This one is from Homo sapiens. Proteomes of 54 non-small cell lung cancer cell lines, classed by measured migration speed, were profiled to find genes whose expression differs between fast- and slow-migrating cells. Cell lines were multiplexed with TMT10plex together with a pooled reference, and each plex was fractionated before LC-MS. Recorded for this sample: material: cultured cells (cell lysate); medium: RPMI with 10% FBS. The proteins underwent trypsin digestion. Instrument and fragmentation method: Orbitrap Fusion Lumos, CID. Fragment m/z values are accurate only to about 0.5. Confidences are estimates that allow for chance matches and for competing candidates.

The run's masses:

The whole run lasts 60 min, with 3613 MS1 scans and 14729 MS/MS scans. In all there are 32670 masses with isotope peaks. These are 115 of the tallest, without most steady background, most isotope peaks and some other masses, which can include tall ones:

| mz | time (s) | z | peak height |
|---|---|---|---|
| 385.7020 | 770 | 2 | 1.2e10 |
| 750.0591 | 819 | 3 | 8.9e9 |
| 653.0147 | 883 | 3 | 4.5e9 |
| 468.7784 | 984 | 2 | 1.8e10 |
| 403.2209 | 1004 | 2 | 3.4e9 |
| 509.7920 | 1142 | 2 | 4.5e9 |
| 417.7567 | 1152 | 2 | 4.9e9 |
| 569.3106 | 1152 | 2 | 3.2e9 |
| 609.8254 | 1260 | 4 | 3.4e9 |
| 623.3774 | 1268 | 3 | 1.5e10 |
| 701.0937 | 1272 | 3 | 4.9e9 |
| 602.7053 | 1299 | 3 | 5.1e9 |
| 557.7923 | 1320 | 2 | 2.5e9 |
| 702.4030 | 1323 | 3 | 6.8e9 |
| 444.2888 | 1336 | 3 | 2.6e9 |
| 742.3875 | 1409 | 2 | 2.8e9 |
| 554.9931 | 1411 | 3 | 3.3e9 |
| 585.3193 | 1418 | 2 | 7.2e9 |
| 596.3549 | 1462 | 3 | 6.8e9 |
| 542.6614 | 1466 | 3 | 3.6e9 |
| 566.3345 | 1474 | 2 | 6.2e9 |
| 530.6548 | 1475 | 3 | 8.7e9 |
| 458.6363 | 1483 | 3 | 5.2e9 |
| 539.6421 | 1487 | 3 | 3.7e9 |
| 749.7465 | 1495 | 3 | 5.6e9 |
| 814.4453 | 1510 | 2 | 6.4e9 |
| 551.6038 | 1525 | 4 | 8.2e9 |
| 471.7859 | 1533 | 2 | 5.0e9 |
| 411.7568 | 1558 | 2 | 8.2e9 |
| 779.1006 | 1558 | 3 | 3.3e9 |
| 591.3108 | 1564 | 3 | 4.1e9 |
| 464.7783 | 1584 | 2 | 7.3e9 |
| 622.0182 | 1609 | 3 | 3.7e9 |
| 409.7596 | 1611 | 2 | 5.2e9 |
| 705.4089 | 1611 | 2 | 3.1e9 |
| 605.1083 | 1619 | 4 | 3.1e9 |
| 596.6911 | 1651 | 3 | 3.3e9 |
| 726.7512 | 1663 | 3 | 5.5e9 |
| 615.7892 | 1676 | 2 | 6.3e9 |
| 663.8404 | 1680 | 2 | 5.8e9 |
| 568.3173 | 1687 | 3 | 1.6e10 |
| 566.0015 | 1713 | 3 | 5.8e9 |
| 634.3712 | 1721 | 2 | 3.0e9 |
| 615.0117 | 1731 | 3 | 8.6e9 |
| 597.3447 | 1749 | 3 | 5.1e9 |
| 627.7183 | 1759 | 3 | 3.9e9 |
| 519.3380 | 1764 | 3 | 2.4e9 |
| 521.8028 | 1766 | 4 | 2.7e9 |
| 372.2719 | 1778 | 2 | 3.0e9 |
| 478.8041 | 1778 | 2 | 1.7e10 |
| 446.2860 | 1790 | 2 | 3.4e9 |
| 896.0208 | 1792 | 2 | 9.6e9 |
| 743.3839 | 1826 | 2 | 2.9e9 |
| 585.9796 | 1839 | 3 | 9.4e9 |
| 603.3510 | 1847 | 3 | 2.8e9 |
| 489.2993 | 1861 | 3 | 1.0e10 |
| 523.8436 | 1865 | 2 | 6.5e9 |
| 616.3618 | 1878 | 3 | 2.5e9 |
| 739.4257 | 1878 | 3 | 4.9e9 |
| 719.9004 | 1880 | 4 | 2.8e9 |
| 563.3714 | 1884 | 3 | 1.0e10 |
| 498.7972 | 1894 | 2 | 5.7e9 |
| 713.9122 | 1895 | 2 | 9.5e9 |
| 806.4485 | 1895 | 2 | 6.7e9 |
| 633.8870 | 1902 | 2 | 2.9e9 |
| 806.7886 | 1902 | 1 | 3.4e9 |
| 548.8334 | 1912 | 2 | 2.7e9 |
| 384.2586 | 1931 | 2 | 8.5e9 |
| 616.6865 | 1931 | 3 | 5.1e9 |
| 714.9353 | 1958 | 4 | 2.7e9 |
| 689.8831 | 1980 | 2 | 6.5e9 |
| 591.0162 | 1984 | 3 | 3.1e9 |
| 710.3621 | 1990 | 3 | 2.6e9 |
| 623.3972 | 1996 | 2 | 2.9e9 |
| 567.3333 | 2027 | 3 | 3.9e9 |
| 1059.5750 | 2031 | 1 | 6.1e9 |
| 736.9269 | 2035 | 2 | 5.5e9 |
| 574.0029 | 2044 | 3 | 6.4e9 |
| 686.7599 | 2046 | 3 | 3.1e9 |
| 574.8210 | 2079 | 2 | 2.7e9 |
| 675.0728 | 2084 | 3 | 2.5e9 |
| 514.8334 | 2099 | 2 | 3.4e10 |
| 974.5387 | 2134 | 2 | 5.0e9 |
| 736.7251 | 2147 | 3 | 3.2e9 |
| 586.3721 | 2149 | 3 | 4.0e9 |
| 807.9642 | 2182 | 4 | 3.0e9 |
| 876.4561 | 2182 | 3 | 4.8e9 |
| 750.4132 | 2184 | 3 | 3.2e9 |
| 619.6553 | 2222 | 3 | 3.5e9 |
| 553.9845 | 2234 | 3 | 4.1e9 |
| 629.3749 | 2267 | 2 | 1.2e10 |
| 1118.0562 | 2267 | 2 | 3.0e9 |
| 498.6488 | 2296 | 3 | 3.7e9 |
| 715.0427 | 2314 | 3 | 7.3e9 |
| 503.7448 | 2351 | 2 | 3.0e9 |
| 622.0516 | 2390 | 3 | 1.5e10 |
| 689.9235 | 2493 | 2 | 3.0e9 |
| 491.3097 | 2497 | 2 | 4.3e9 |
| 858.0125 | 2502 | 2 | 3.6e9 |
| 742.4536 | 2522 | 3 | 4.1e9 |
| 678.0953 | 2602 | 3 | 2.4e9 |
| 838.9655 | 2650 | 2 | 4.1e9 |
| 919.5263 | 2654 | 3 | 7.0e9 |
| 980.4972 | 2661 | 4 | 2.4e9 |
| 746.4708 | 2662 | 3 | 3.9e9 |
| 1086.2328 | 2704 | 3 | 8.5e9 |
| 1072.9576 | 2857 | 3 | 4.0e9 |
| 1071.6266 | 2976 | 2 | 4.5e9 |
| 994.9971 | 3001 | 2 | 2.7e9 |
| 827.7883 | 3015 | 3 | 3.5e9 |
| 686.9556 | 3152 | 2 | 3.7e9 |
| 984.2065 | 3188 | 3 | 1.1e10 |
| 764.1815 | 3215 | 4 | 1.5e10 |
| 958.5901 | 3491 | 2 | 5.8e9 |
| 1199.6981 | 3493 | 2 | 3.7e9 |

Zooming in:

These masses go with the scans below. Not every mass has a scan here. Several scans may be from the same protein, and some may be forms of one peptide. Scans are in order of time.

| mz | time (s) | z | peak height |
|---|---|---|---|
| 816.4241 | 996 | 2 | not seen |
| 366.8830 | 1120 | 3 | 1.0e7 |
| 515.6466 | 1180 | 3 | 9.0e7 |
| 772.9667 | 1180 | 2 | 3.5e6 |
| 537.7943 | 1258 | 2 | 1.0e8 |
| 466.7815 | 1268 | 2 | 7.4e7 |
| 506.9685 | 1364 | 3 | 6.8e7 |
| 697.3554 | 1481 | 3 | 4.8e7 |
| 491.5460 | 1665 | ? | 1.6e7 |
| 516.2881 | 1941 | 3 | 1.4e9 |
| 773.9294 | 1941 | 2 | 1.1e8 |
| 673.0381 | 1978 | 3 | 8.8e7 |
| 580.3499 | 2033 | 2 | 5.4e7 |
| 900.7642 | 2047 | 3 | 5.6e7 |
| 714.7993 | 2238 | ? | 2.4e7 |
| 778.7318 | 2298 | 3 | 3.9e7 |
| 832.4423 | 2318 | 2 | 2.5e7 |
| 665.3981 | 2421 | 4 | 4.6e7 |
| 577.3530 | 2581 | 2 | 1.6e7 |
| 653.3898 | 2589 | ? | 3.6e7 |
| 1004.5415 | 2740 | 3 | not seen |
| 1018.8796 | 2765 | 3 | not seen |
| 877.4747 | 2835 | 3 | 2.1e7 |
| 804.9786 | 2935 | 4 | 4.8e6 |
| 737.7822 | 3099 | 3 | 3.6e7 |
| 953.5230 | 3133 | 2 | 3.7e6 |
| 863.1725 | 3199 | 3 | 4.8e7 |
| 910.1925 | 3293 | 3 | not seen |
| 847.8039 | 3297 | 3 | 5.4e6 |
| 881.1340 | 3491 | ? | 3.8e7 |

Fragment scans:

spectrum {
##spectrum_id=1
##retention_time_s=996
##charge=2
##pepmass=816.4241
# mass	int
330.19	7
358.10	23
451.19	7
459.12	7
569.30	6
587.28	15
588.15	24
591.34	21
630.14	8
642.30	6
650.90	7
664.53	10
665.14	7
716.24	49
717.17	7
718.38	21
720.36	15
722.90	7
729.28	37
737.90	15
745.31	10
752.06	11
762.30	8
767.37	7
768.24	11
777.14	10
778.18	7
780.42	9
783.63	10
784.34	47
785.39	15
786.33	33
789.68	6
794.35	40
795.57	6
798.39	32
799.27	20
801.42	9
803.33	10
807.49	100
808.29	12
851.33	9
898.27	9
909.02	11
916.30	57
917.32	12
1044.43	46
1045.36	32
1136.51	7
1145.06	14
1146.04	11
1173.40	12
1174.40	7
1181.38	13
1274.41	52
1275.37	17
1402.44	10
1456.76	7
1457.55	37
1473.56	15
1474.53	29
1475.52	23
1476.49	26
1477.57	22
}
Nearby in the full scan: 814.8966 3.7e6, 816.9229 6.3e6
Assignments: 451.19 y3+ +FER; 588.15 y4+ +H; 916.30 y7+ +SIQ; 1045.36 y8+ +E; 1173.40 y9+ +Q; 1274.41 y10+ +T; 358.10 b1+ +[TMT6plex]-Q; 459.12 b2+ +T; 803.33 b5+ +QES; 1044.43 b7+ +IQ; 1181.38 b8+ +H; 591.34 b8++; 1457.55 b10+ +FE; 729.28 b10++; 569.30 b3-H2O+; 330.19 a1+; 587.28 b3+ or y9++; 716.24 y5+ or b4+; 898.27 b6-H2O+ or y7-H2O+; 807.49 parent-H2O++; 917.32 y7+ isotope; 1174.40 y9+ isotope; 1275.37 y10+ isotope
Candidate: [TMT6plex]-QTQESIQHFER, probability 99%
From: Putative monooxygenase p33MONOX (KIAA1191, Q96A73)

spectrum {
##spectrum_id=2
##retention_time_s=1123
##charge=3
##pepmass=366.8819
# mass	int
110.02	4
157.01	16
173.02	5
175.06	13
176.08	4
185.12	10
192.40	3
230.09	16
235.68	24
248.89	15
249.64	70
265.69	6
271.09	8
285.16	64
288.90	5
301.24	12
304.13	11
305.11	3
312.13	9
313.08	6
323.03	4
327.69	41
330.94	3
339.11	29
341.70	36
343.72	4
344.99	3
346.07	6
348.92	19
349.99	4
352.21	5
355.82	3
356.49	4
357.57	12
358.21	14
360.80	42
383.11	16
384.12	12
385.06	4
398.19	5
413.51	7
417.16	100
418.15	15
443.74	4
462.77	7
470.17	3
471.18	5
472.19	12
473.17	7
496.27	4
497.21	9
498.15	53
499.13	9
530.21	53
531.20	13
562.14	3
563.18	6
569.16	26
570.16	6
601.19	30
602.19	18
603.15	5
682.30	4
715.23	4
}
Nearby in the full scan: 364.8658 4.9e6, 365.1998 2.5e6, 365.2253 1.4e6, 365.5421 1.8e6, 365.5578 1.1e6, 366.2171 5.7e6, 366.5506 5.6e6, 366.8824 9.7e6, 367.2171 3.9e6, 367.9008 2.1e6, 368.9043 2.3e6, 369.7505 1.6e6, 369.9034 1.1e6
Assignments: 175.06 y1+ +R; 304.13 y2+ +E; 417.16 y3+ +I; 530.21 y4+ +I; 265.69 y4++; 601.19 y5+ +A; 301.24 y5++; 498.15 b2+ +[TMT6plex]-MH; 249.64 b2++; 569.16 b3+ +A; 285.16 b3++; 682.30 b4+ +I; 341.70 b4++; 398.19 b5++ +I; 462.77 b6++ +E; 157.01 y1-H2O+; 470.17 a2+; 360.80 parent-H2O+++; 110.02 imm(H); 418.15 y3+ isotope; 499.13 b2+ isotope; 531.20 y4+ isotope; 570.16 b3+ isotope
Candidate: [TMT6plex]-MHAIIER, probability 99%
From: Splicing factor, suppressor of white-apricot homolog (SFSWAP, Q12872)

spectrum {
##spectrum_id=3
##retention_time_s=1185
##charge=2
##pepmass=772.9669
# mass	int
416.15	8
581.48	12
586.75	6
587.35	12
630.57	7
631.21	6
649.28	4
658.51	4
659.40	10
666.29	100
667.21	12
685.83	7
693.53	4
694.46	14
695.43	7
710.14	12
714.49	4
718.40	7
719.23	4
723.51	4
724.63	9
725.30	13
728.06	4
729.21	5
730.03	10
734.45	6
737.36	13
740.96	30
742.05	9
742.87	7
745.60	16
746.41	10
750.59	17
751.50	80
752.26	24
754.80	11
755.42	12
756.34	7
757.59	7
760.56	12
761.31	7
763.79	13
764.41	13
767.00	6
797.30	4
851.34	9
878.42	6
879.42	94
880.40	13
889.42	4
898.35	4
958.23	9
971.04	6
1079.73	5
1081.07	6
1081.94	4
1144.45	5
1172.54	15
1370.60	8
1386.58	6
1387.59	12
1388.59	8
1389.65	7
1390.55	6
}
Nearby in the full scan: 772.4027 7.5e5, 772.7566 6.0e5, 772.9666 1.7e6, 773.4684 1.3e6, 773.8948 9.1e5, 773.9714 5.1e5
Assignments: 666.29 y6+; 587.35 b1+ +[TMT6plex]-K[TMT6plex]; 750.59 b2+ +Y; 879.42 b3+ +E; 1172.54 b6+ +PPV; 1370.60 b8+ +PT; 649.28 y6-NH3+; 851.34 a3+; 763.79 parent-H2O++; 667.21 y6+ isotope; 880.40 b3+ isotope
Candidate: [TMT6plex]-K[TMT6plex]YEPPVPTR, probability 98%
From: 26S proteasome regulatory subunit 4 (PSMC1, P62191)

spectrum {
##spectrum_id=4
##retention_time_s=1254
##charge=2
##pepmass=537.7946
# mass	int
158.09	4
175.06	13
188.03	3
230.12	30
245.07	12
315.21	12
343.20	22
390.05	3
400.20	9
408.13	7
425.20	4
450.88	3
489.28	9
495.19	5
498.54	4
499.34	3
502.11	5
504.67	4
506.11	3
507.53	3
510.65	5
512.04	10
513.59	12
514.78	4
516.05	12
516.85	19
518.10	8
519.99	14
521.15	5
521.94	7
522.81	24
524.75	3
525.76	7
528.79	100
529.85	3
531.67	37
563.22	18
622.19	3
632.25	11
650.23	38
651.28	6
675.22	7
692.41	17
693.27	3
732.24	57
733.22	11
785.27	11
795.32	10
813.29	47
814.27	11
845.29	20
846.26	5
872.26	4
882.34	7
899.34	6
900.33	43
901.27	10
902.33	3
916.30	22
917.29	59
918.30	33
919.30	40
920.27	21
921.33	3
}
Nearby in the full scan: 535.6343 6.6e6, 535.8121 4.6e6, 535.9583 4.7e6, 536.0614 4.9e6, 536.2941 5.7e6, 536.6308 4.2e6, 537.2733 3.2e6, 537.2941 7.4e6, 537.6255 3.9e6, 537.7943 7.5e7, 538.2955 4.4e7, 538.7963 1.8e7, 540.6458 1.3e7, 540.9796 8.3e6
Assignments: 175.06 y1+ +R; 425.20 y3+ +YS; 512.04 y4+ +S; 675.22 y5+ +Y; 732.24 y6+ +G; 343.20 b1+ +[TMT6plex]-L; 400.20 b2+ +G; 563.22 b3+ +Y; 650.23 b4+ +S; 813.29 b5+ +Y; 900.33 b6+ +S; 245.07 y2-NH3+; 408.13 y3-NH3+; 495.19 y4-NH3+; 632.25 b4-H2O+; 795.32 b5-H2O+; 882.34 b6-H2O+; 315.21 a1+; 528.79 parent-H2O++; 651.28 b4+ isotope; 733.22 y6+ isotope; 814.27 b5+ isotope; 901.27 b6+ isotope
Candidate: [TMT6plex]-LGYSYSR, probability 99%
From: EH domain-binding protein 1 (EHBP1, Q8NDI1)

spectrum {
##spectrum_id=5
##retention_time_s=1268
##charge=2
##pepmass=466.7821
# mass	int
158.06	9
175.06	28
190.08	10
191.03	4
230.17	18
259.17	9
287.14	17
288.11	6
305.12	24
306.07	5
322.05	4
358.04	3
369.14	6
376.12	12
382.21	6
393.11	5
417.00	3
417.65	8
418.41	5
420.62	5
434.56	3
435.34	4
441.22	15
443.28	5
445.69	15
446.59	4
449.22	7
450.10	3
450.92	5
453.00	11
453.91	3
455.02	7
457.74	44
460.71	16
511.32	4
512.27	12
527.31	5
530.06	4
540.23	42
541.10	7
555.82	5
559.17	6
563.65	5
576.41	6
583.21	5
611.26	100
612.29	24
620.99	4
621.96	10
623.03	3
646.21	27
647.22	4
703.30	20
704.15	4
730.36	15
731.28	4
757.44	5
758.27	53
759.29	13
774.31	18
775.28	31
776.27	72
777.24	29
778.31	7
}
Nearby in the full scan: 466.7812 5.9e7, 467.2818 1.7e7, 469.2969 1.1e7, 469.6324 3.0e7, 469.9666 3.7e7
Assignments: 175.06 y1+ +R; 322.05 y2+ +F; 393.11 y3+ +A; 646.21 y6+ +VGP; 287.14 b1+ +[TMT6plex]-G; 443.28 b3+ +VG; 540.23 b4+ +P; 611.26 b5+ +A; 758.27 b6+ +F; 158.06 y1-NH3+; 305.12 y2-NH3+; 376.12 y3-NH3+; 259.17 a1+; 512.27 a4+; 730.36 a6+; 457.74 parent-H2O++; 541.10 b4+ isotope; 612.29 b5+ isotope; 647.22 y6+ isotope; 759.29 b6+ isotope
Candidate: [TMT6plex]-GVGPAFR, probability 90%
From: Putative peptidyl-tRNA hydrolase PTRHD1 (PTRHD1, Q6GMV3)

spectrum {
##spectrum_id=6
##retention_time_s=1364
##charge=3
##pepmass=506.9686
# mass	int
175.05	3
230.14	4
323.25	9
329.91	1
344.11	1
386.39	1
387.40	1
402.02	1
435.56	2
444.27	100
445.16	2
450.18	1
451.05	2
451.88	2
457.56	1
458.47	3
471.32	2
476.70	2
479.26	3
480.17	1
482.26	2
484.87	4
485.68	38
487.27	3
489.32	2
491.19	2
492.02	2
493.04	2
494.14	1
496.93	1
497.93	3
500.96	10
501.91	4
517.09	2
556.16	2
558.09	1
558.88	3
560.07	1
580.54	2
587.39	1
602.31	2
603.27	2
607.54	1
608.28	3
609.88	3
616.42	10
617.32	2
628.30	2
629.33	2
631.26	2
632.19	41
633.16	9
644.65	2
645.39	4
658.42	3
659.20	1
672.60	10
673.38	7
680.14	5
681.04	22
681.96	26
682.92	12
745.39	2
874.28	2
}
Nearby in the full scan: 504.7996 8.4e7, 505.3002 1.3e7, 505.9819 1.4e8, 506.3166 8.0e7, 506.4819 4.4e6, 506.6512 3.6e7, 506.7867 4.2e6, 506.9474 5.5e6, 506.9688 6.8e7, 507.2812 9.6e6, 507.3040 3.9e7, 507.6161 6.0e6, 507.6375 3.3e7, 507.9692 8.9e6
Assignments: 175.05 y1+ +R; 645.39 y3+ +K[TMT6plex]L; 323.25 y3++; 444.27 y5++ +LE; 609.88 y8++ +SED; 517.09 b3+ +[TMT6plex]-ASE; 632.19 b4+ +D; 874.28 b6+ +LE; 616.42 b7++ +K[TMT6plex]; 672.60 b8++ +L; 500.96 parent-H2O+++; 633.16 b4+ isotope
Candidate: [TMT6plex]-ASEDLEK[TMT6plex]LR, probability 99%
From: Histone acetyltransferase KAT7 (KAT7, O95251)

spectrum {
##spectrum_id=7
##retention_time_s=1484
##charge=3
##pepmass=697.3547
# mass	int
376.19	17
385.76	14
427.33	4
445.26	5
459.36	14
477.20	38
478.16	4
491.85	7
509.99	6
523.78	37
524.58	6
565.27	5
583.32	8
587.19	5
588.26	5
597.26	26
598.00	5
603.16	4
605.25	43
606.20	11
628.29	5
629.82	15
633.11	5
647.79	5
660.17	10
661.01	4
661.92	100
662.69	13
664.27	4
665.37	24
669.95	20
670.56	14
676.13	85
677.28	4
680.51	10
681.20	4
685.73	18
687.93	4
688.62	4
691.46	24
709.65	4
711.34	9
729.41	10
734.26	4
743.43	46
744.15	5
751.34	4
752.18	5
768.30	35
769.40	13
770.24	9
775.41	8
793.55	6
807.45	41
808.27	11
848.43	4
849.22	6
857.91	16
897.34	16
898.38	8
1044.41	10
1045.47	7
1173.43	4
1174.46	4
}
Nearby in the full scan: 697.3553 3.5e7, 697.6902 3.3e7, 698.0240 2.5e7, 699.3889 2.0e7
Assignments: 376.19 y1+ +K[TMT6plex]; 477.20 y2+ +T; 605.25 y3+ +Q; 768.30 y4+ +Y; 897.34 y5+ +E; 1044.41 y6+ +F; 1173.43 y7+ +E; 729.41 y9++ +HF; 633.11 b3+ +[TMT6plex]-M[Oxidation]QQ; 385.76 b4++ +H; 459.36 b5++ +F; 523.78 b6++ +E; 597.26 b7++ +F; 661.92 b8++ +E; 743.43 b9++ +Y; 807.45 b10++ +Q; 751.34 y4-NH3+; 752.18 b4-H2O+; 734.26 b9-H2O++; 857.91 b11++ or y11++; 691.46 parent-H2O+++; 478.16 y2+ isotope; 606.20 y3+ isotope; 769.40 y4+ isotope; 898.38 y5+ isotope; 1045.47 y6+ isotope
Candidate: [TMT6plex]-M[Oxidation]QQHFEFEYQTK[TMT6plex], probability 99%
From: Asparagine synthetase [glutamine-hydrolyzing] (ASNS, P08243)

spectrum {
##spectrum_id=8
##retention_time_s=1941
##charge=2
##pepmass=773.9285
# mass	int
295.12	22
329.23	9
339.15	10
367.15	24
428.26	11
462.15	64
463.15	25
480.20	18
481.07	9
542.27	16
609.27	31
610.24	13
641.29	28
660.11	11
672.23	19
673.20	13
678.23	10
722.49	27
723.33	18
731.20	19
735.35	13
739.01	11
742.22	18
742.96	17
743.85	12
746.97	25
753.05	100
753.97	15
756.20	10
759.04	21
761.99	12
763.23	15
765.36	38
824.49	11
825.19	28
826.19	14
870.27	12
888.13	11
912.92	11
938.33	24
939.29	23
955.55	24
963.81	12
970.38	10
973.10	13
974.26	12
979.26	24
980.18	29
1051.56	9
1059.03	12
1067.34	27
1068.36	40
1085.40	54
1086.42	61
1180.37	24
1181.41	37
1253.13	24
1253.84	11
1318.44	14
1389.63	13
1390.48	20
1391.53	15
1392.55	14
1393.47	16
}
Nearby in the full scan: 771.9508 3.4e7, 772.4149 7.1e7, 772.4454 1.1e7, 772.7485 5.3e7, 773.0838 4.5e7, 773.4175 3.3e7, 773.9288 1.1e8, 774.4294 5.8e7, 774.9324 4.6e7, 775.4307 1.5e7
Assignments: 462.15 y4+; 678.23 y6+ +TD; 825.19 y7+ +F; 938.33 y8+ +I; 1067.34 y9+ +E; 367.15 b1+ +[TMT6plex]-H; 480.20 b2+ +I; 609.27 b3+ +E; 722.49 b4+ +I; 970.38 b6+ +FT; 1085.40 b7+ +D; 339.15 a1+; 1180.37 y10+ or b8-H2O+; 463.15 y4+ isotope; 610.24 b3+ isotope; 826.19 y7+ isotope
Candidate: [TMT6plex]-HIEIFTDLSSR, probability 99%
From: X-ray repair cross-complementing protein 5 (XRCC5, P13010)

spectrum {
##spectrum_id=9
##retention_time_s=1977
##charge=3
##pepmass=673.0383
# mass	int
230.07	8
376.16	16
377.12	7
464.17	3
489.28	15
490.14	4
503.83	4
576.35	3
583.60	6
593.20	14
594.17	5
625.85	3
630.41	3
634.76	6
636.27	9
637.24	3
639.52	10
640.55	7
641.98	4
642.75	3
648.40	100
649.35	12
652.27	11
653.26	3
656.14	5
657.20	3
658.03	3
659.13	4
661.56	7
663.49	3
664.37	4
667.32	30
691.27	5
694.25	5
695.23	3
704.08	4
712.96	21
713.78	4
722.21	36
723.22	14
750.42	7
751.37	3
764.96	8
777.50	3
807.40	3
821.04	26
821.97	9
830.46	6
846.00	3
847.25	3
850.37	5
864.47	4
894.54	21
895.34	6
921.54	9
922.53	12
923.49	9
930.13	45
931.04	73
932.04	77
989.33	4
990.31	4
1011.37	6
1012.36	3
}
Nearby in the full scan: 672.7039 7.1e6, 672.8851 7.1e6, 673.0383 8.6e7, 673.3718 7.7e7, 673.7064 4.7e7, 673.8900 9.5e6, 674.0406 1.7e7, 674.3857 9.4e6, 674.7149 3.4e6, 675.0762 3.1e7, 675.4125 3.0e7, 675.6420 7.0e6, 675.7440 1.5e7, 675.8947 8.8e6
Assignments: 376.16 y1+ +K[TMT6plex]; 489.28 y2+ +L; 636.27 y3+ +F; 750.42 y4+ +N; 864.47 y5+ +N; 648.40 y8++ +QRF; 712.96 y9++ +E; 777.50 y10++ +E; 821.04 y11++ +S; 464.17 b2+ +[TMT6plex]-FS; 593.20 b3+ +E; 722.21 b4+ +E; 850.37 b5+ +Q; 503.83 b6++ +R; 691.27 b9++ +FNN; 764.96 b10++ +F; 667.32 parent-H2O+++; 490.14 y2+ isotope; 594.17 b3+ isotope; 637.24 y3+ isotope; 723.22 b4+ isotope; 751.37 y4+ isotope
Candidate: [TMT6plex]-FSEEQRFNNFLK[TMT6plex], probability 99%
From: X-ray repair cross-complementing protein 5 (XRCC5, P13010)

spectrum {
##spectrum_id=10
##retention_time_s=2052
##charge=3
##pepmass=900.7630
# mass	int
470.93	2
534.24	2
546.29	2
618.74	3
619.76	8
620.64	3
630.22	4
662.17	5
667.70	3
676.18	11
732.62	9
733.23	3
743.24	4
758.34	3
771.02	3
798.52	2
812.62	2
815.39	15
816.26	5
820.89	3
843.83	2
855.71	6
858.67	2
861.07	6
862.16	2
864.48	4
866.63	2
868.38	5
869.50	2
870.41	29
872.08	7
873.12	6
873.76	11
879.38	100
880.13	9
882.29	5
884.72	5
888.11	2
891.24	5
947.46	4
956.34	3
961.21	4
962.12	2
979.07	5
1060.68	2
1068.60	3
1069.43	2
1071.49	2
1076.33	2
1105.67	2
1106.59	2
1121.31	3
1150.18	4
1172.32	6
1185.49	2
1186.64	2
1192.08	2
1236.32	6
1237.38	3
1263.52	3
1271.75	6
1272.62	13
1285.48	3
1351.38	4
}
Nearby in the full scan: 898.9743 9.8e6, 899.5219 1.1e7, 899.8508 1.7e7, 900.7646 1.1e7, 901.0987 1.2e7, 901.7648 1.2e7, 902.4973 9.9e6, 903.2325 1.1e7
Assignments: 630.22 y5+; 743.24 y6+ +I; 961.21 y8+ +AM[Oxidation]; 1076.33 y9+ +D; 1236.32 y10+ +C[Carbamidomethyl]; 618.74 y10++; 662.17 b3+ +[TMT6plex]-FRE; 1351.38 b9+; 676.18 b9++; 732.62 b10++ +I; 870.41 b12++ +C[Carbamidomethyl]D; 1263.52 b19++; 873.76 y15-H2O++; 962.12 y8+ isotope; 1237.38 y10+ isotope
Candidate: [TMT6plex]-FREC[Carbamidomethyl]NMGNLIC[Carbamidomethyl]DAM[Oxidation]INNNLR, probability 99%
From: 5'-nucleotidase (NT5E, P21589)

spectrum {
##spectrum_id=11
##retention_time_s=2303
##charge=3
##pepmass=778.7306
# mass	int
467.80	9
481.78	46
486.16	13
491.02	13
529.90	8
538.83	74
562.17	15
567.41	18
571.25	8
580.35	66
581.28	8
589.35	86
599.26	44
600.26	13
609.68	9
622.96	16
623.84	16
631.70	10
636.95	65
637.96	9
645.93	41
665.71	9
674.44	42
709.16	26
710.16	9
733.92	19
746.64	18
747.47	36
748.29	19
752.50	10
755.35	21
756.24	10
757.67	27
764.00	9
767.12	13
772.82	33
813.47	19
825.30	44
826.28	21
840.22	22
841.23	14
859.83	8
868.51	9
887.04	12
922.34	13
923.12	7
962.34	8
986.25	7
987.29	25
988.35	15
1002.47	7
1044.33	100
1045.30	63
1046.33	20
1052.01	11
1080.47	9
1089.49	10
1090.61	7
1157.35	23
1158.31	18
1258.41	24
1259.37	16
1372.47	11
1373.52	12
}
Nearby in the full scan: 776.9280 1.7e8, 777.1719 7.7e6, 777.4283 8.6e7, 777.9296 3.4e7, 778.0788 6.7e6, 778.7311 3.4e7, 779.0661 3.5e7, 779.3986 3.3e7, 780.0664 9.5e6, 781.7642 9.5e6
Assignments: 491.02 y4+; 562.17 y5+ +A; 709.16 y6+ +F; 840.22 y7+ +M; 987.29 y8+ +F; 1044.33 y9+ +G; 1157.35 y10+ +I; 1258.41 y11+ +T; 1372.47 y12+ +N; 755.35 y13++ +H; 868.51 y15++ +PE; 486.16 b3+ +[TMT6plex]-AAN; 599.26 b4+ +I; 825.30 b6+ +PE; 962.34 b7+ +H; 481.78 b7++; 538.83 b8++ +N; 589.35 b9++ +T; 645.93 b10++ +I; 674.44 b11++ +G; 747.47 b12++ +F; 813.47 b13++ +M; 887.04 b14++ +F; 922.34 b15++ +A; 1002.47 b16++ +C[Carbamidomethyl]; 1052.01 b17++ +V; 1080.47 b18++ +G; 580.35 b9-H2O++; 636.95 b10-H2O++; 571.25 a4+; 772.82 parent-H2O+++; 600.26 b4+ isotope; 710.16 y6+ isotope; 826.28 b6+ isotope; 841.23 y7+ isotope; 988.35 y8+ isotope; 1045.30 y9+ isotope; 1158.31 y10+ isotope; 1259.37 y11+ isotope; 1373.52 y12+ isotope
Candidate: [TMT6plex]-AANIPEHNTIGFMFAC[Carbamidomethyl]VGR, probability 99%
From: F-box only protein 22 (FBXO22, Q8NEZ5)

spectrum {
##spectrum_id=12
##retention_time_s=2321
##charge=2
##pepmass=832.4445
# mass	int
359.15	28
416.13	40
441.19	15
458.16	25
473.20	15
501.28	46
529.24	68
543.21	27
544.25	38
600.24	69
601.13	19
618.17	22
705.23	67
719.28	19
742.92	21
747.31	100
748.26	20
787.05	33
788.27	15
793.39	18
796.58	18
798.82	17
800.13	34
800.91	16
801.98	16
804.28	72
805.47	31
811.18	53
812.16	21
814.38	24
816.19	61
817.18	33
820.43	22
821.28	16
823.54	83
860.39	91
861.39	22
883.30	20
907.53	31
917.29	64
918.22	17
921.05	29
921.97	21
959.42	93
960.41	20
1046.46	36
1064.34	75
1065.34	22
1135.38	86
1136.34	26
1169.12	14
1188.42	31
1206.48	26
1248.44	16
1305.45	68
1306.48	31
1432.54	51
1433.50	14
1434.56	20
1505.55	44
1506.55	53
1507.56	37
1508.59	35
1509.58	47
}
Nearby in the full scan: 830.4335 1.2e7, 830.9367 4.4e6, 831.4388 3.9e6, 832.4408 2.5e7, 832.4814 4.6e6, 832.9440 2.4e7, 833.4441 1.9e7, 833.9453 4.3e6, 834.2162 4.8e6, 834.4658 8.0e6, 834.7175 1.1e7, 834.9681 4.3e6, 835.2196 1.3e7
Assignments: 458.16 y4+; 618.17 y5+ +C[Carbamidomethyl]; 705.23 y6+ +S; 804.28 y7+ +V; 917.29 y8+ +L; 1064.34 y9+ +F; 1135.38 y10+ +A; 1248.44 y11+ +L; 1305.45 y12+ +G; 359.15 b1+ +[TMT6plex]-E; 416.13 b2+ +G; 529.24 b3+ +L; 600.24 b4+ +A; 747.31 b5+ +F; 860.39 b6+ +L; 959.42 b7+ +V; 1046.46 b8+ +S; 1206.48 b9+ +C[Carbamidomethyl]; 1432.54 b11+ +PE; 501.28 a3+; 719.28 a5+; 823.54 parent-H2O++; 748.26 b5+ isotope; 805.47 y7+ isotope; 861.39 b6+ isotope; 918.22 y8+ isotope; 960.41 b7+ isotope; 1065.34 y9+ isotope; 1136.34 y10+ isotope; 1306.48 y12+ isotope; 1433.50 b11+ isotope
Candidate: [TMT6plex]-EGLAFLVSC[Carbamidomethyl]PEGR, probability 99%
From: PWWP domain-containing protein 2B (PWWP2B, Q6NUJ5)

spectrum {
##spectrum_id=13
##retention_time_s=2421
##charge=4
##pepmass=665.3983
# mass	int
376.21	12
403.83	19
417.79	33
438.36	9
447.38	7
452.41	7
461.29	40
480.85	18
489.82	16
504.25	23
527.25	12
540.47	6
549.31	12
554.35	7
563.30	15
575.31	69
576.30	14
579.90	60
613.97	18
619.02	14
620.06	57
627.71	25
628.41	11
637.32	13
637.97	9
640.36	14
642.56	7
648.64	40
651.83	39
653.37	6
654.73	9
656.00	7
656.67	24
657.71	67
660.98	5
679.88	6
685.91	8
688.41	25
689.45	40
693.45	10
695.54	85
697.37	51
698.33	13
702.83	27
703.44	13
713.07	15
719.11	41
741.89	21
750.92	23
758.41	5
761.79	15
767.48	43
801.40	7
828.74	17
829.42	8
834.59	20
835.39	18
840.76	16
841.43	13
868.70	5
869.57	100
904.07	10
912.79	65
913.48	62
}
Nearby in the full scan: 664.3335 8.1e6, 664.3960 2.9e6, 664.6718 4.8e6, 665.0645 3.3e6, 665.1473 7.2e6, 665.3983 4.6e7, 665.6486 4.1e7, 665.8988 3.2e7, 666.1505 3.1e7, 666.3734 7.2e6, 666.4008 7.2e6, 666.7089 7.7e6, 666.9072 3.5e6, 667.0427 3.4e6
Assignments: 376.21 y1+ +K[TMT6plex]; 504.25 y2+ +Q; 575.31 y3+ +A; 688.41 y4+ +I; 801.40 y5+ +L; 637.32 y7++ +DK[TMT6plex]; 767.48 y9++ +EM; 841.43 y10++ +F; 869.57 y11++ +G; 912.79 y12++ +S; 527.25 b3+ +[TMT6plex]-IIA; 640.36 b4+ +L; 697.37 b5+ +G; 417.79 b6++ +H; 461.29 b7++ +S; 489.82 b8++ +G; 563.30 b9++ +F; 693.45 b11++ +EM; 750.92 b12++ +D; 620.06 b13+++ +K[TMT6plex]; 657.71 b14+++ +L; 695.54 b15+++ +I; 719.11 b16+++ +A; 758.41 y9-H2O++; 554.35 b9-H2O++; 579.90 y6++ or y11+++; 660.98 parent-H2O++++; 576.30 y3+ isotope; 698.33 b5+ isotope
Candidate: [TMT6plex]-IIALGHSGFEMDK[TMT6plex]LIAQK[TMT6plex], probability 99%
From: 5'-nucleotidase (NT5E, P21589)

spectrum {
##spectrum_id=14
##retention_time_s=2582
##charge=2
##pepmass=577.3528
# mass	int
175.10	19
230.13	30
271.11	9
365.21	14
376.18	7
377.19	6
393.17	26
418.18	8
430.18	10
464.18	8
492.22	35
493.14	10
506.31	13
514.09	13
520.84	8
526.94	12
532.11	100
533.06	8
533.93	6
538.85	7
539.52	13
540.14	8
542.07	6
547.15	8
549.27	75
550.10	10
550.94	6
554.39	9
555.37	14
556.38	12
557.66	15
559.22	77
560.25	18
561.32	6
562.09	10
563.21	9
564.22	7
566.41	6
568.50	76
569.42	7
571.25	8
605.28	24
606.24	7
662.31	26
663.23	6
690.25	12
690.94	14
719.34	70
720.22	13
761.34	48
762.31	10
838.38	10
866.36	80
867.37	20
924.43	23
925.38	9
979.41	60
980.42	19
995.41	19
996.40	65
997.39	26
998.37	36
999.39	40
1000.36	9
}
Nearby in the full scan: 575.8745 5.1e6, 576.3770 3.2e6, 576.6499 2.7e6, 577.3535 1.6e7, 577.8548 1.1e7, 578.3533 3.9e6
Assignments: 175.10 y1+ +R; 549.27 y4+ +NFL; 662.31 y5+ +L; 761.34 y6+ +V; 393.17 b1+ +[TMT6plex]-Y; 492.22 b2+ +V; 605.28 b3+ +L; 719.34 b4+ +N; 866.36 b5+ +F; 979.41 b6+ +L; 271.11 y2-NH3+; 418.18 y3-NH3+; 365.21 a1+; 464.18 a2+; 838.38 a5+; 568.50 parent-H2O++; 493.14 b2+ isotope; 550.10 y4+ isotope; 606.24 b3+ isotope; 663.23 y5+ isotope; 720.22 b4+ isotope; 762.31 y6+ isotope; 867.37 b5+ isotope; 980.42 b6+ isotope
Candidate: [TMT6plex]-YVLNFLR, probability 99%
From: BTB/POZ domain-containing protein KCTD6 (KCTD6, Q8NC69)

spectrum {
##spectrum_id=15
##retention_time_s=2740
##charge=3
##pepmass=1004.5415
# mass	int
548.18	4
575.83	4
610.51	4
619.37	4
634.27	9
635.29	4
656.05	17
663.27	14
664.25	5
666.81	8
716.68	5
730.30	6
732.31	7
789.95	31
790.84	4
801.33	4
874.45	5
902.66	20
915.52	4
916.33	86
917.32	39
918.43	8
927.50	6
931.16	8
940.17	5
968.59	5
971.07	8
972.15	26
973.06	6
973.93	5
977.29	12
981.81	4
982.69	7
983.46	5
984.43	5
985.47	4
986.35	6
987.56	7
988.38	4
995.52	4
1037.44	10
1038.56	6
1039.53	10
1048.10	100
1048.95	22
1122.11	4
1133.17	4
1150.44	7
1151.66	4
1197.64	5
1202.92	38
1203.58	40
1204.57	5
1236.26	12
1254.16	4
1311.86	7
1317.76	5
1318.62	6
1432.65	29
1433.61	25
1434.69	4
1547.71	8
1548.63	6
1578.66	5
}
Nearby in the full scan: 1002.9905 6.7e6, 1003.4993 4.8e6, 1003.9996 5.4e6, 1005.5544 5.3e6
Assignments: 874.45 y5+; 1037.44 y6+ +Y; 1432.65 y10+; 1547.71 y11+ +D; 1048.10 y16++; 730.30 b6+; 801.33 b7+ +A; 916.33 b8+ +D; 619.37 b11++ +PHS; 732.31 b13++ +LL; 1578.66 b14+ +D; 789.95 b14++; 987.56 b18++; 1197.64 b21++ +YQE; 1254.16 b22++ +L; 1203.58 y8-H2O+; 666.81 y15+++ or b12-H2O++; 1039.53 y16-NH3++ or y16-H2O++; 917.32 b8+ isotope; 1038.56 y6+ isotope; 1433.61 y10+ isotope; 1548.63 y11+ isotope
Candidate: [TMT6plex]-AGMAAVADPHSLLDPNAIYQELQK[TMT6plex] isolated at M+1, probability 85%
From: Long-chain fatty acid transport protein 1 (SLC27A1, Q6PCB7)

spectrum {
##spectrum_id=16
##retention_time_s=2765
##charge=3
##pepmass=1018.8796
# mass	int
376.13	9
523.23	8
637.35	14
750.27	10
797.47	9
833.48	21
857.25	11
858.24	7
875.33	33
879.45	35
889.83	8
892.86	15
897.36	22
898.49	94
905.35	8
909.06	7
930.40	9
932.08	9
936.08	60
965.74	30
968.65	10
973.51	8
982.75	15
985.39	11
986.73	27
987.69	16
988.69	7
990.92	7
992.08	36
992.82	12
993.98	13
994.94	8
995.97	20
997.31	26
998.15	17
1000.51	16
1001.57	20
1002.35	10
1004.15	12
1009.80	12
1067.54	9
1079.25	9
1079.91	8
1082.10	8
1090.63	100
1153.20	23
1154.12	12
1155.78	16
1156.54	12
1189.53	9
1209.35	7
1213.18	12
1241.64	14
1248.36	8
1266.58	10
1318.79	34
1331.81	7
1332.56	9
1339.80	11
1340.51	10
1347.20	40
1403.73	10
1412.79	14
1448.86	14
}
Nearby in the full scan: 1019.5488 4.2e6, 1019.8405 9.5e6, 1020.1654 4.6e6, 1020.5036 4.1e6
Assignments: 376.13 y1+ +K[TMT6plex]; 523.23 y2+ +F; 637.35 y3+ +N; 750.27 y4+ +L; 897.36 y5+ +F; 1067.54 y7+ +GI; 797.47 y12++; 932.08 y14++ +LR; 1090.63 y17++ +PGY; 1213.18 y19++ +NM; 1241.64 y20++ +G; 1318.79 y22++ +PG; 1347.20 y23++ +G; 898.49 y23+++; 1403.73 y24++ +I; 936.08 y24+++; 875.33 b9+; 1079.91 b21++; 1153.20 b22++ +F; 1340.51 b25++ +LNF; 879.45 y5-H2O+ or y22+++; 930.40 b18++ or y24-H2O+++; 985.39 y25+++ or b19-H2O++; 1266.58 y9+ or b24++
Candidate: TFIGPGGNMPGYLRPETAQGIFLNFK[TMT6plex], probability 99%
From: Glycine--tRNA ligase (GARS1, P41250)

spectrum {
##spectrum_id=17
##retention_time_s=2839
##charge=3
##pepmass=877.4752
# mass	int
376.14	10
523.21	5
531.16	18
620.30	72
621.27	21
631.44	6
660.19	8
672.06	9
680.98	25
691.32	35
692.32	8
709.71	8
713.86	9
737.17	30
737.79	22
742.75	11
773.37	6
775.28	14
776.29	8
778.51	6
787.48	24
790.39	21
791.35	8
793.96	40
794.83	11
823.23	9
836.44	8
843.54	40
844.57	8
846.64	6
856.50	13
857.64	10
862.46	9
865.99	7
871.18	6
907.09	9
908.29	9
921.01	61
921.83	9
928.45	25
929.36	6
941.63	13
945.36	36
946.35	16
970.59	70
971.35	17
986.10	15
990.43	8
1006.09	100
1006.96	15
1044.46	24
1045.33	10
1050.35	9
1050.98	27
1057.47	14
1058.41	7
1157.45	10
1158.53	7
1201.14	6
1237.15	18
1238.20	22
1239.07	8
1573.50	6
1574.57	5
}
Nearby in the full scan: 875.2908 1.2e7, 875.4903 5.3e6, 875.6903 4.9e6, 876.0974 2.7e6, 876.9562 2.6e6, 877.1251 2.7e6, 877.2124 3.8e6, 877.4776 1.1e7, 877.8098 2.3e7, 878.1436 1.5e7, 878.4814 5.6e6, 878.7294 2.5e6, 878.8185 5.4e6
Assignments: 376.14 y1+ +K[TMT6plex]; 523.21 y2+ +F; 620.30 y3+ +P; 691.32 y4+ +A; 790.39 y5+ +V; 1057.47 y8+ +PAV; 843.54 y13++; 986.10 y15++ +QR; 1050.98 y16++ +E; 531.16 b3+ +[TMT6plex]-EGD; 660.19 b4+ +E; 713.86 b10++; 787.48 b11++ +F; 921.01 b14++ +PAV; 970.59 b15++ +V; 1006.09 b16++ +A; 773.37 y5-NH3+; 778.51 b11-H2O++; 862.46 b13-H2O++; 621.27 y3+ isotope; 692.32 y4+ isotope; 791.35 y5+ isotope; 1058.41 y8+ isotope
Candidate: [TMT6plex]-EGDEQRTFFSFPAVVAPFK[TMT6plex], probability 99%
From: Glycine--tRNA ligase (GARS1, P41250)

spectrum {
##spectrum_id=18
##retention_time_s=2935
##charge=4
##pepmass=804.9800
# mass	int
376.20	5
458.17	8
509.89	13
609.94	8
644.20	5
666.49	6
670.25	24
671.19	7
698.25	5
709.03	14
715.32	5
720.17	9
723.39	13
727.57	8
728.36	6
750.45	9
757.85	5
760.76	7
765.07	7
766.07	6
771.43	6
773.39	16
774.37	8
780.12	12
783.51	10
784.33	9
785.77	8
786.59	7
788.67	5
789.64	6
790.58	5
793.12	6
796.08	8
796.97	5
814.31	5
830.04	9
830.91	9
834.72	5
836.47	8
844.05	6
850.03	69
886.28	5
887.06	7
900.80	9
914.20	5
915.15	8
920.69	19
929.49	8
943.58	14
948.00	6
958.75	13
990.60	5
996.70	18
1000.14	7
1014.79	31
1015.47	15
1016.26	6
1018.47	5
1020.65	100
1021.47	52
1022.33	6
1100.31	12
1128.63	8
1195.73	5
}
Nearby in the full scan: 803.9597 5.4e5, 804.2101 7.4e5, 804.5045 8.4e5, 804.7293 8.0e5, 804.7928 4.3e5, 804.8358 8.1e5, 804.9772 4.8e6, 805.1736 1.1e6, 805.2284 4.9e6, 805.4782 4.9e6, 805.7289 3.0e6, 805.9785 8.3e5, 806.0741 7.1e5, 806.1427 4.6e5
Assignments: 376.20 y1+ +K[TMT6plex]; 509.89 y5++; 723.39 y9++; 780.12 y10++ +L; 836.47 y11++ +L; 900.80 y12++ +E; 720.17 y13+++ +K[TMT6plex]; 850.03 y16+++ +LYL; 920.69 y18+++ +PD; 958.75 y19+++ +N; 458.17 b2+ +[TMT6plex]-NN; 670.25 b4+ +PD; 783.51 b5+ +L; 709.03 b8++ +YLK[TMT6plex]; 830.04 b10++ +EL; 943.58 b12++ +LN; 1000.14 b13++ +L; 1100.31 b15++ +AE; 929.49 b6-NH3+; 773.39 b9++ or y3-NH3+; 671.19 b4+ isotope
Candidate: [TMT6plex]-NNPDLYLK[TMT6plex]ELLNLAENNK[TMT6plex]GK[TMT6plex], probability 99%
From: Deoxyribonuclease TATDN1 (TATDN1, Q6P1N9)

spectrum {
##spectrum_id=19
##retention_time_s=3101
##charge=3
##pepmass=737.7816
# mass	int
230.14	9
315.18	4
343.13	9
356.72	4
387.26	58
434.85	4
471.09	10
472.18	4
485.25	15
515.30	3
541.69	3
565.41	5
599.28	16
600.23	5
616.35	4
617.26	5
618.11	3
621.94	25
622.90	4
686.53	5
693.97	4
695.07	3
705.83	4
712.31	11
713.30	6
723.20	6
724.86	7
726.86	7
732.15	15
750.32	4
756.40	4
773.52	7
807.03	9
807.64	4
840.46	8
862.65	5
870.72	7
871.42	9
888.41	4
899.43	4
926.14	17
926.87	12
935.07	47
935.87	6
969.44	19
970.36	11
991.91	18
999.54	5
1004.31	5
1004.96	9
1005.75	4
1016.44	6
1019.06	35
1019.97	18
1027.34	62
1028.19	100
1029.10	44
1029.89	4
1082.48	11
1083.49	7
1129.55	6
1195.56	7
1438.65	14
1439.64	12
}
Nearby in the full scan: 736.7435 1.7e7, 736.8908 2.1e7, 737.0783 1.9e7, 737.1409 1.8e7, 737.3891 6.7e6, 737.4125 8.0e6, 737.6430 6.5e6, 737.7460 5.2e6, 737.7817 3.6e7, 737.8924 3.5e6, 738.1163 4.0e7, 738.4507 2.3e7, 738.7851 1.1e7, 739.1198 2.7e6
Assignments: 773.52 y4+; 387.26 y4++; 888.41 y5+ +D; 1016.44 y6+ +Q; 1129.55 y7+ +L; 565.41 y7++; 621.94 y8++ +I; 686.53 y9++ +E; 750.32 y10++ +Q; 807.03 y11++ +L; 935.07 y13++ +QQ; 343.13 b1+ +[TMT6plex]-I; 471.09 b2+ +Q; 599.28 b3+ +Q; 712.31 b4+ +L; 969.44 b6+ +QE; 485.25 b6++; 1082.48 b7+ +I; 541.69 b7++; 1195.56 b8+ +L; 1438.65 b10+ +QD; 1019.06 b13++ +LQK[TMT6plex]; 515.30 y2-NH3+; 756.40 y4-NH3+; 999.54 y6-NH3+; 926.14 y13-H2O++; 315.18 a1+; 871.42 y5-NH3+ or y12++; 472.18 b2+ isotope; 600.23 b3+ isotope; 713.30 b4+ isotope; 970.36 b6+ isotope; 1083.49 b7+ isotope; 1439.64 b10+ isotope
Candidate: [TMT6plex]-IQQLQEILQDLQK[TMT6plex]R, probability 99%
From: Ankycorbin (RAI14, Q9P0K7)

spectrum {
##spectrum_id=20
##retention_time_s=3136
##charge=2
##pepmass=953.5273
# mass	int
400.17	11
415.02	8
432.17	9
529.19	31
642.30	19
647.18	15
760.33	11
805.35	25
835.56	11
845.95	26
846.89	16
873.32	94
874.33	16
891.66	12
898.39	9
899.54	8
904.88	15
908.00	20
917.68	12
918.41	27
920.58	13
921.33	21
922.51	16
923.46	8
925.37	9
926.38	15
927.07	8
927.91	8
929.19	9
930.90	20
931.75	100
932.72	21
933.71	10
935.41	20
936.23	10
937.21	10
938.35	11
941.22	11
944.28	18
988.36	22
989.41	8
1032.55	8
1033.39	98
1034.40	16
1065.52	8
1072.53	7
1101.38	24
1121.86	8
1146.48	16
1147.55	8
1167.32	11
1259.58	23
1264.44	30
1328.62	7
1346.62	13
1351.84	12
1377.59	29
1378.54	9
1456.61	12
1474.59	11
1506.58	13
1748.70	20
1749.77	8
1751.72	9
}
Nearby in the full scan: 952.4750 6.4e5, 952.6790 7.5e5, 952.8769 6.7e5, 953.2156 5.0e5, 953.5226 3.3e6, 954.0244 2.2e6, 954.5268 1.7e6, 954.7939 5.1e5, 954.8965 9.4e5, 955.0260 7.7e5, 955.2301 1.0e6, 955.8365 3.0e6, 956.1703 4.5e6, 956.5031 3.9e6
Assignments: 432.17 y3+ +PC[Carbamidomethyl]R; 647.18 y5+ +SQ; 760.33 y6+ +L; 873.32 y7+ +L; 988.36 y8+ +D; 1101.38 y9+ +L; 1264.44 y10+ +Y; 1377.59 y11+ +L; 1506.58 y12+ +E; 400.17 b2+ +[TMT6plex]-GL; 529.19 b3+ +E; 642.30 b4+ +L; 805.35 b5+ +Y; 918.41 b6+ +L; 1033.39 b7+ +D; 1146.48 b8+ +L; 1259.58 b9+ +L; 1346.62 b10+ +S; 1474.59 b11+ +Q; 415.02 y3-NH3+; 1328.62 b10-H2O+; 1456.61 b11-H2O+; 944.28 parent-H2O++; 874.33 y7+ isotope; 989.41 y8+ isotope; 1034.40 b7+ isotope; 1147.55 b8+ isotope; 1378.54 y11+ isotope
Candidate: [TMT6plex]-GLELYLDLLSQPC[Carbamidomethyl]R, probability 99%
From: Glutathione S-transferase theta-1 (GSTT1, P30711)

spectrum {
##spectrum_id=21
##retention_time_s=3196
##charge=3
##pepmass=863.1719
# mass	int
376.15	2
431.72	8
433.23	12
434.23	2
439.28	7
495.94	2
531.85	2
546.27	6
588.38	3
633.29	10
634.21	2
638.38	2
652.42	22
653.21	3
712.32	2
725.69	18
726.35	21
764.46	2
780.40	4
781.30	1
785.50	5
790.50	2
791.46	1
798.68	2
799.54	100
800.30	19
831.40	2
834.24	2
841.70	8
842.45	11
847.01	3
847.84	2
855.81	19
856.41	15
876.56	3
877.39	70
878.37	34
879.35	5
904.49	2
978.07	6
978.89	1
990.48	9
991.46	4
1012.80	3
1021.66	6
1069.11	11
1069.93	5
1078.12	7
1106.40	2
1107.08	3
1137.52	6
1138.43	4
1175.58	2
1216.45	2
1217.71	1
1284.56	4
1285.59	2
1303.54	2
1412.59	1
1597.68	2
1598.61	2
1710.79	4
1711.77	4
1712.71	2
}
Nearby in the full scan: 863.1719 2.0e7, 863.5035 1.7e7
Assignments: 376.15 y1+ +K[TMT6plex]; 433.23 y2+ +G; 546.27 y3+ +L; 633.29 y4+ +S; 780.40 y5+ +F; 877.39 y6+ +P; 439.28 y6++; 990.48 y7+ +L; 1137.52 y8+ +F; 1284.56 y9+ +F; 431.72 b3++ +[TMT6plex]-K[TMT6plex]C[Carbamidomethyl]D; 531.85 b5++ +IS; 1175.58 b6+ +L; 588.38 b6++; 652.42 b7++ +Q; 726.35 b8++ +F; 1597.68 b9+ +F; 799.54 b9++; 1710.79 b10+ +L; 855.81 b10++; 978.07 b12++ +PF; 1021.66 b13++ +S; 1078.12 b14++ +L; 847.01 b10-H2O++; 1069.11 b14-H2O++; 434.23 y2+ isotope; 634.21 y4+ isotope; 781.30 y5+ isotope; 878.37 y6+ isotope; 991.46 y7+ isotope; 1138.43 y8+ isotope; 1598.61 b9+ isotope; 1711.77 b10+ isotope
Candidate: [TMT6plex]-K[TMT6plex]C[Carbamidomethyl]DISLQFFLPFSLGK[TMT6plex], probability 99%
From: X-ray repair cross-complementing protein 5 (XRCC5, P13010)

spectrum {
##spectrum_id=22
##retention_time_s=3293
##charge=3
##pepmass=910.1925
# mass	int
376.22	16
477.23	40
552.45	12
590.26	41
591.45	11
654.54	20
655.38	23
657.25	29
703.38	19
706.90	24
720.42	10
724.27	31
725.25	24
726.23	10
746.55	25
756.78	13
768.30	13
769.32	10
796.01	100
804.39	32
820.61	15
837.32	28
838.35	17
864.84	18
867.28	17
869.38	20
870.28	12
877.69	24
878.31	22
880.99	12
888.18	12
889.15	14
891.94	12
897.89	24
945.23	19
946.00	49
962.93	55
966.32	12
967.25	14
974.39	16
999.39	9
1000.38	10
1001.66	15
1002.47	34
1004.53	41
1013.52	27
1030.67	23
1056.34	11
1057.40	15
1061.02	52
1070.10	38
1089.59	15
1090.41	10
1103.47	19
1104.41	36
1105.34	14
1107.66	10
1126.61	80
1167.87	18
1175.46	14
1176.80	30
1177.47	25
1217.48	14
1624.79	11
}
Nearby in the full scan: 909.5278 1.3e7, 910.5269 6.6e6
Assignments: 376.22 y1+ +K[TMT6plex]; 477.23 y2+ +T; 590.26 y3+ +I; 703.38 y4+ +L; 804.39 y5+ +T; 974.39 y7+ +GI; 1089.59 y8+ +D; 1217.48 y9+ +Q; 869.38 b5+; 657.25 b8++ +W[Oxidation]EI; 706.90 b9++ +V; 878.31 b12++ +VQD; 962.93 b14++ +GI; 1013.52 b15++ +T; 1070.10 b16++ +L; 1126.61 b17++ +I; 1061.02 b16-H2O++; 820.61 b11++ or y13-H2O++; 1004.53 y15++ or b15-H2O++; 591.45 y3+ isotope; 870.28 b5+ isotope; 1090.41 y8+ isotope
Candidate: [TMT6plex]-QLNHFW[Oxidation]EIVVQDGITLITK[TMT6plex], probability 65%
From: X-ray repair cross-complementing protein 5 (XRCC5, P13010), if the peptide is right

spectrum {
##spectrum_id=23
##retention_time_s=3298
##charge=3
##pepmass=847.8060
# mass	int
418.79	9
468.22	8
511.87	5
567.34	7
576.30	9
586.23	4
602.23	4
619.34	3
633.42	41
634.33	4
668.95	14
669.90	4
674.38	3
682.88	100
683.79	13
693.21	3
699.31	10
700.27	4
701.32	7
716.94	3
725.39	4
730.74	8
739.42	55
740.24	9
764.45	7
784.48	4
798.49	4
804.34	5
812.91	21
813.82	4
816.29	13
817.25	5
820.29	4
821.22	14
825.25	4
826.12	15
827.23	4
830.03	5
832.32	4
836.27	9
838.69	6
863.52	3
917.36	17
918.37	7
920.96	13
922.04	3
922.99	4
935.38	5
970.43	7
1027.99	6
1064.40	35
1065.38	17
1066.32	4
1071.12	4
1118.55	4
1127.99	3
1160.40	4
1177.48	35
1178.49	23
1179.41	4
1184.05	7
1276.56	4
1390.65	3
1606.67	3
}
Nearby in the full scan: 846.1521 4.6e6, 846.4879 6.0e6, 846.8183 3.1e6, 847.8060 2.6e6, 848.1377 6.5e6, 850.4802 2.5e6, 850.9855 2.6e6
Assignments: 602.23 y5+; 701.32 y6+ +V; 816.29 y7+ +D; 917.36 y8+ +T; 1064.40 y9+ +F; 1177.48 y10+ +I; 1276.56 y11+ +V; 1390.65 y12+ +N; 1606.67 y14+ +SE; 586.23 b3+ +[TMT6plex]-ENI; 699.31 b4+ +L; 836.27 b5+ +H; 418.79 b5++; 935.38 b6+ +V; 468.22 b6++; 576.30 b8++ +SE; 633.42 b9++ +N; 682.88 b10++ +V; 739.42 b11++ +I; 812.91 b12++ +F; 863.52 b13++ +T; 920.96 b14++ +D; 970.43 b15++ +V; 1071.12 b17++ +NS; 1184.05 b19++ +IL; 1118.55 b18-H2O++; 700.27 b4+ isotope; 817.25 y7+ isotope; 1065.38 y9+ isotope; 1178.49 y10+ isotope
Candidate: [TMT6plex]-ENILHVSENVIFTDVNSILR, probability 99%
From: Bifunctional glutamate/proline--tRNA ligase (EPRS1, P07814)

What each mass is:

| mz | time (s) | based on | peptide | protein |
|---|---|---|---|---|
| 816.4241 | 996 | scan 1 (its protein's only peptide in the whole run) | [TMT6plex]-QTQESIQHFER | KIAA1191 (rests on one peptide) |
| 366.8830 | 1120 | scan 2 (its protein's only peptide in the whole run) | [TMT6plex]-MHAIIER | SFSWAP (rests on one peptide) |
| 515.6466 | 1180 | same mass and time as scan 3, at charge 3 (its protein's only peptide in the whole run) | [TMT6plex]-K[TMT6plex]YEPPVPTR | PSMC1 (rests on one peptide) |
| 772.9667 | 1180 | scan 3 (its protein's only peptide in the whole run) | [TMT6plex]-K[TMT6plex]YEPPVPTR | PSMC1 (rests on one peptide) |
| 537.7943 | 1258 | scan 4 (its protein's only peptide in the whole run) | [TMT6plex]-LGYSYSR | EHBP1 (rests on one peptide) |
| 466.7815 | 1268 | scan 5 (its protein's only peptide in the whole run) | [TMT6plex]-GVGPAFR | PTRHD1 (rests on one peptide) |
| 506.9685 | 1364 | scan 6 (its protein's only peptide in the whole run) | [TMT6plex]-ASEDLEK[TMT6plex]LR | KAT7 (rests on one peptide) |
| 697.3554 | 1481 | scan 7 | [TMT6plex]-M[Oxidation]QQHFEFEYQTK[TMT6plex] | ASNS |
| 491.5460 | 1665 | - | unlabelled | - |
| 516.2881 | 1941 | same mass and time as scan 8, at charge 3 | [TMT6plex]-HIEIFTDLSSR | XRCC5 |
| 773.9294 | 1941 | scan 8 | [TMT6plex]-HIEIFTDLSSR | XRCC5 |
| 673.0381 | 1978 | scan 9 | [TMT6plex]-FSEEQRFNNFLK[TMT6plex] | XRCC5 |
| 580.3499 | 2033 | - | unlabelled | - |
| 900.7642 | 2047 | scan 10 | [TMT6plex]-FREC[Carbamidomethyl]NMGNLIC[Carbamidomethyl]DAM[Oxidation]INNNLR | NT5E |
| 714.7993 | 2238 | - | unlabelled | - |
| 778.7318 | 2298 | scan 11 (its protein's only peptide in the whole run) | [TMT6plex]-AANIPEHNTIGFMFAC[Carbamidomethyl]VGR | FBXO22 (rests on one peptide) |
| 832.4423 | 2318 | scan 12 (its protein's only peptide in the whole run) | [TMT6plex]-EGLAFLVSC[Carbamidomethyl]PEGR | PWWP2B (rests on one peptide) |
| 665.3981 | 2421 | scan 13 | [TMT6plex]-IIALGHSGFEMDK[TMT6plex]LIAQK[TMT6plex] | NT5E |
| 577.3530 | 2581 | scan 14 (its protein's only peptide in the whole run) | [TMT6plex]-YVLNFLR | KCTD6 (rests on one peptide) |
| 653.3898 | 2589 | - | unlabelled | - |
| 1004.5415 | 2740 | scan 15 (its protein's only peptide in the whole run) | [TMT6plex]-AGMAAVADPHSLLDPNAIYQELQK[TMT6plex] isolated at M+1 | SLC27A1 (rests on one peptide) |
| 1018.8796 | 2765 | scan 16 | TFIGPGGNMPGYLRPETAQGIFLNFK[TMT6plex] | GARS1 |
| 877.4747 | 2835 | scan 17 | [TMT6plex]-EGDEQRTFFSFPAVVAPFK[TMT6plex] | GARS1 |
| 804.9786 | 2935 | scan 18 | [TMT6plex]-NNPDLYLK[TMT6plex]ELLNLAENNK[TMT6plex]GK[TMT6plex] | TATDN1 |
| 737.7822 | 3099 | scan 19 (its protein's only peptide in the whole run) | [TMT6plex]-IQQLQEILQDLQK[TMT6plex]R | RAI14 (rests on one peptide) |
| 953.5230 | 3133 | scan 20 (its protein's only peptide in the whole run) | [TMT6plex]-GLELYLDLLSQPC[Carbamidomethyl]R | GSTT1 (rests on one peptide) |
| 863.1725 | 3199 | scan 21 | [TMT6plex]-K[TMT6plex]C[Carbamidomethyl]DISLQFFLPFSLGK[TMT6plex] | XRCC5 |
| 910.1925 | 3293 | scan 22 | [TMT6plex]-QLNHFW[Oxidation]EIVVQDGITLITK[TMT6plex] (uncertain) | XRCC5, if the peptide is right |
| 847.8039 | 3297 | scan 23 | [TMT6plex]-ENILHVSENVIFTDVNSILR | EPRS1 |
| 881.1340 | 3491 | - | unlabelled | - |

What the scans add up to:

- Scans 8, 9 and 21: 3 peptides of X-ray repair cross-complementing protein 5 (XRCC5, P13010). These scans cover residues 131-141, 156-171 and 649-660 of its 732 residues. Scan 22 may belong here too.
- Scans 10 and 13: 2 peptides of 5'-nucleotidase (NT5E, P21589). These scans cover residues 215-232 and 355-374 of its 574 residues.
- Scans 16 and 17: 2 peptides of Glycine--tRNA ligase (GARS1, P41250). These scans cover residues 284-309 and 597-615 of its 739 residues.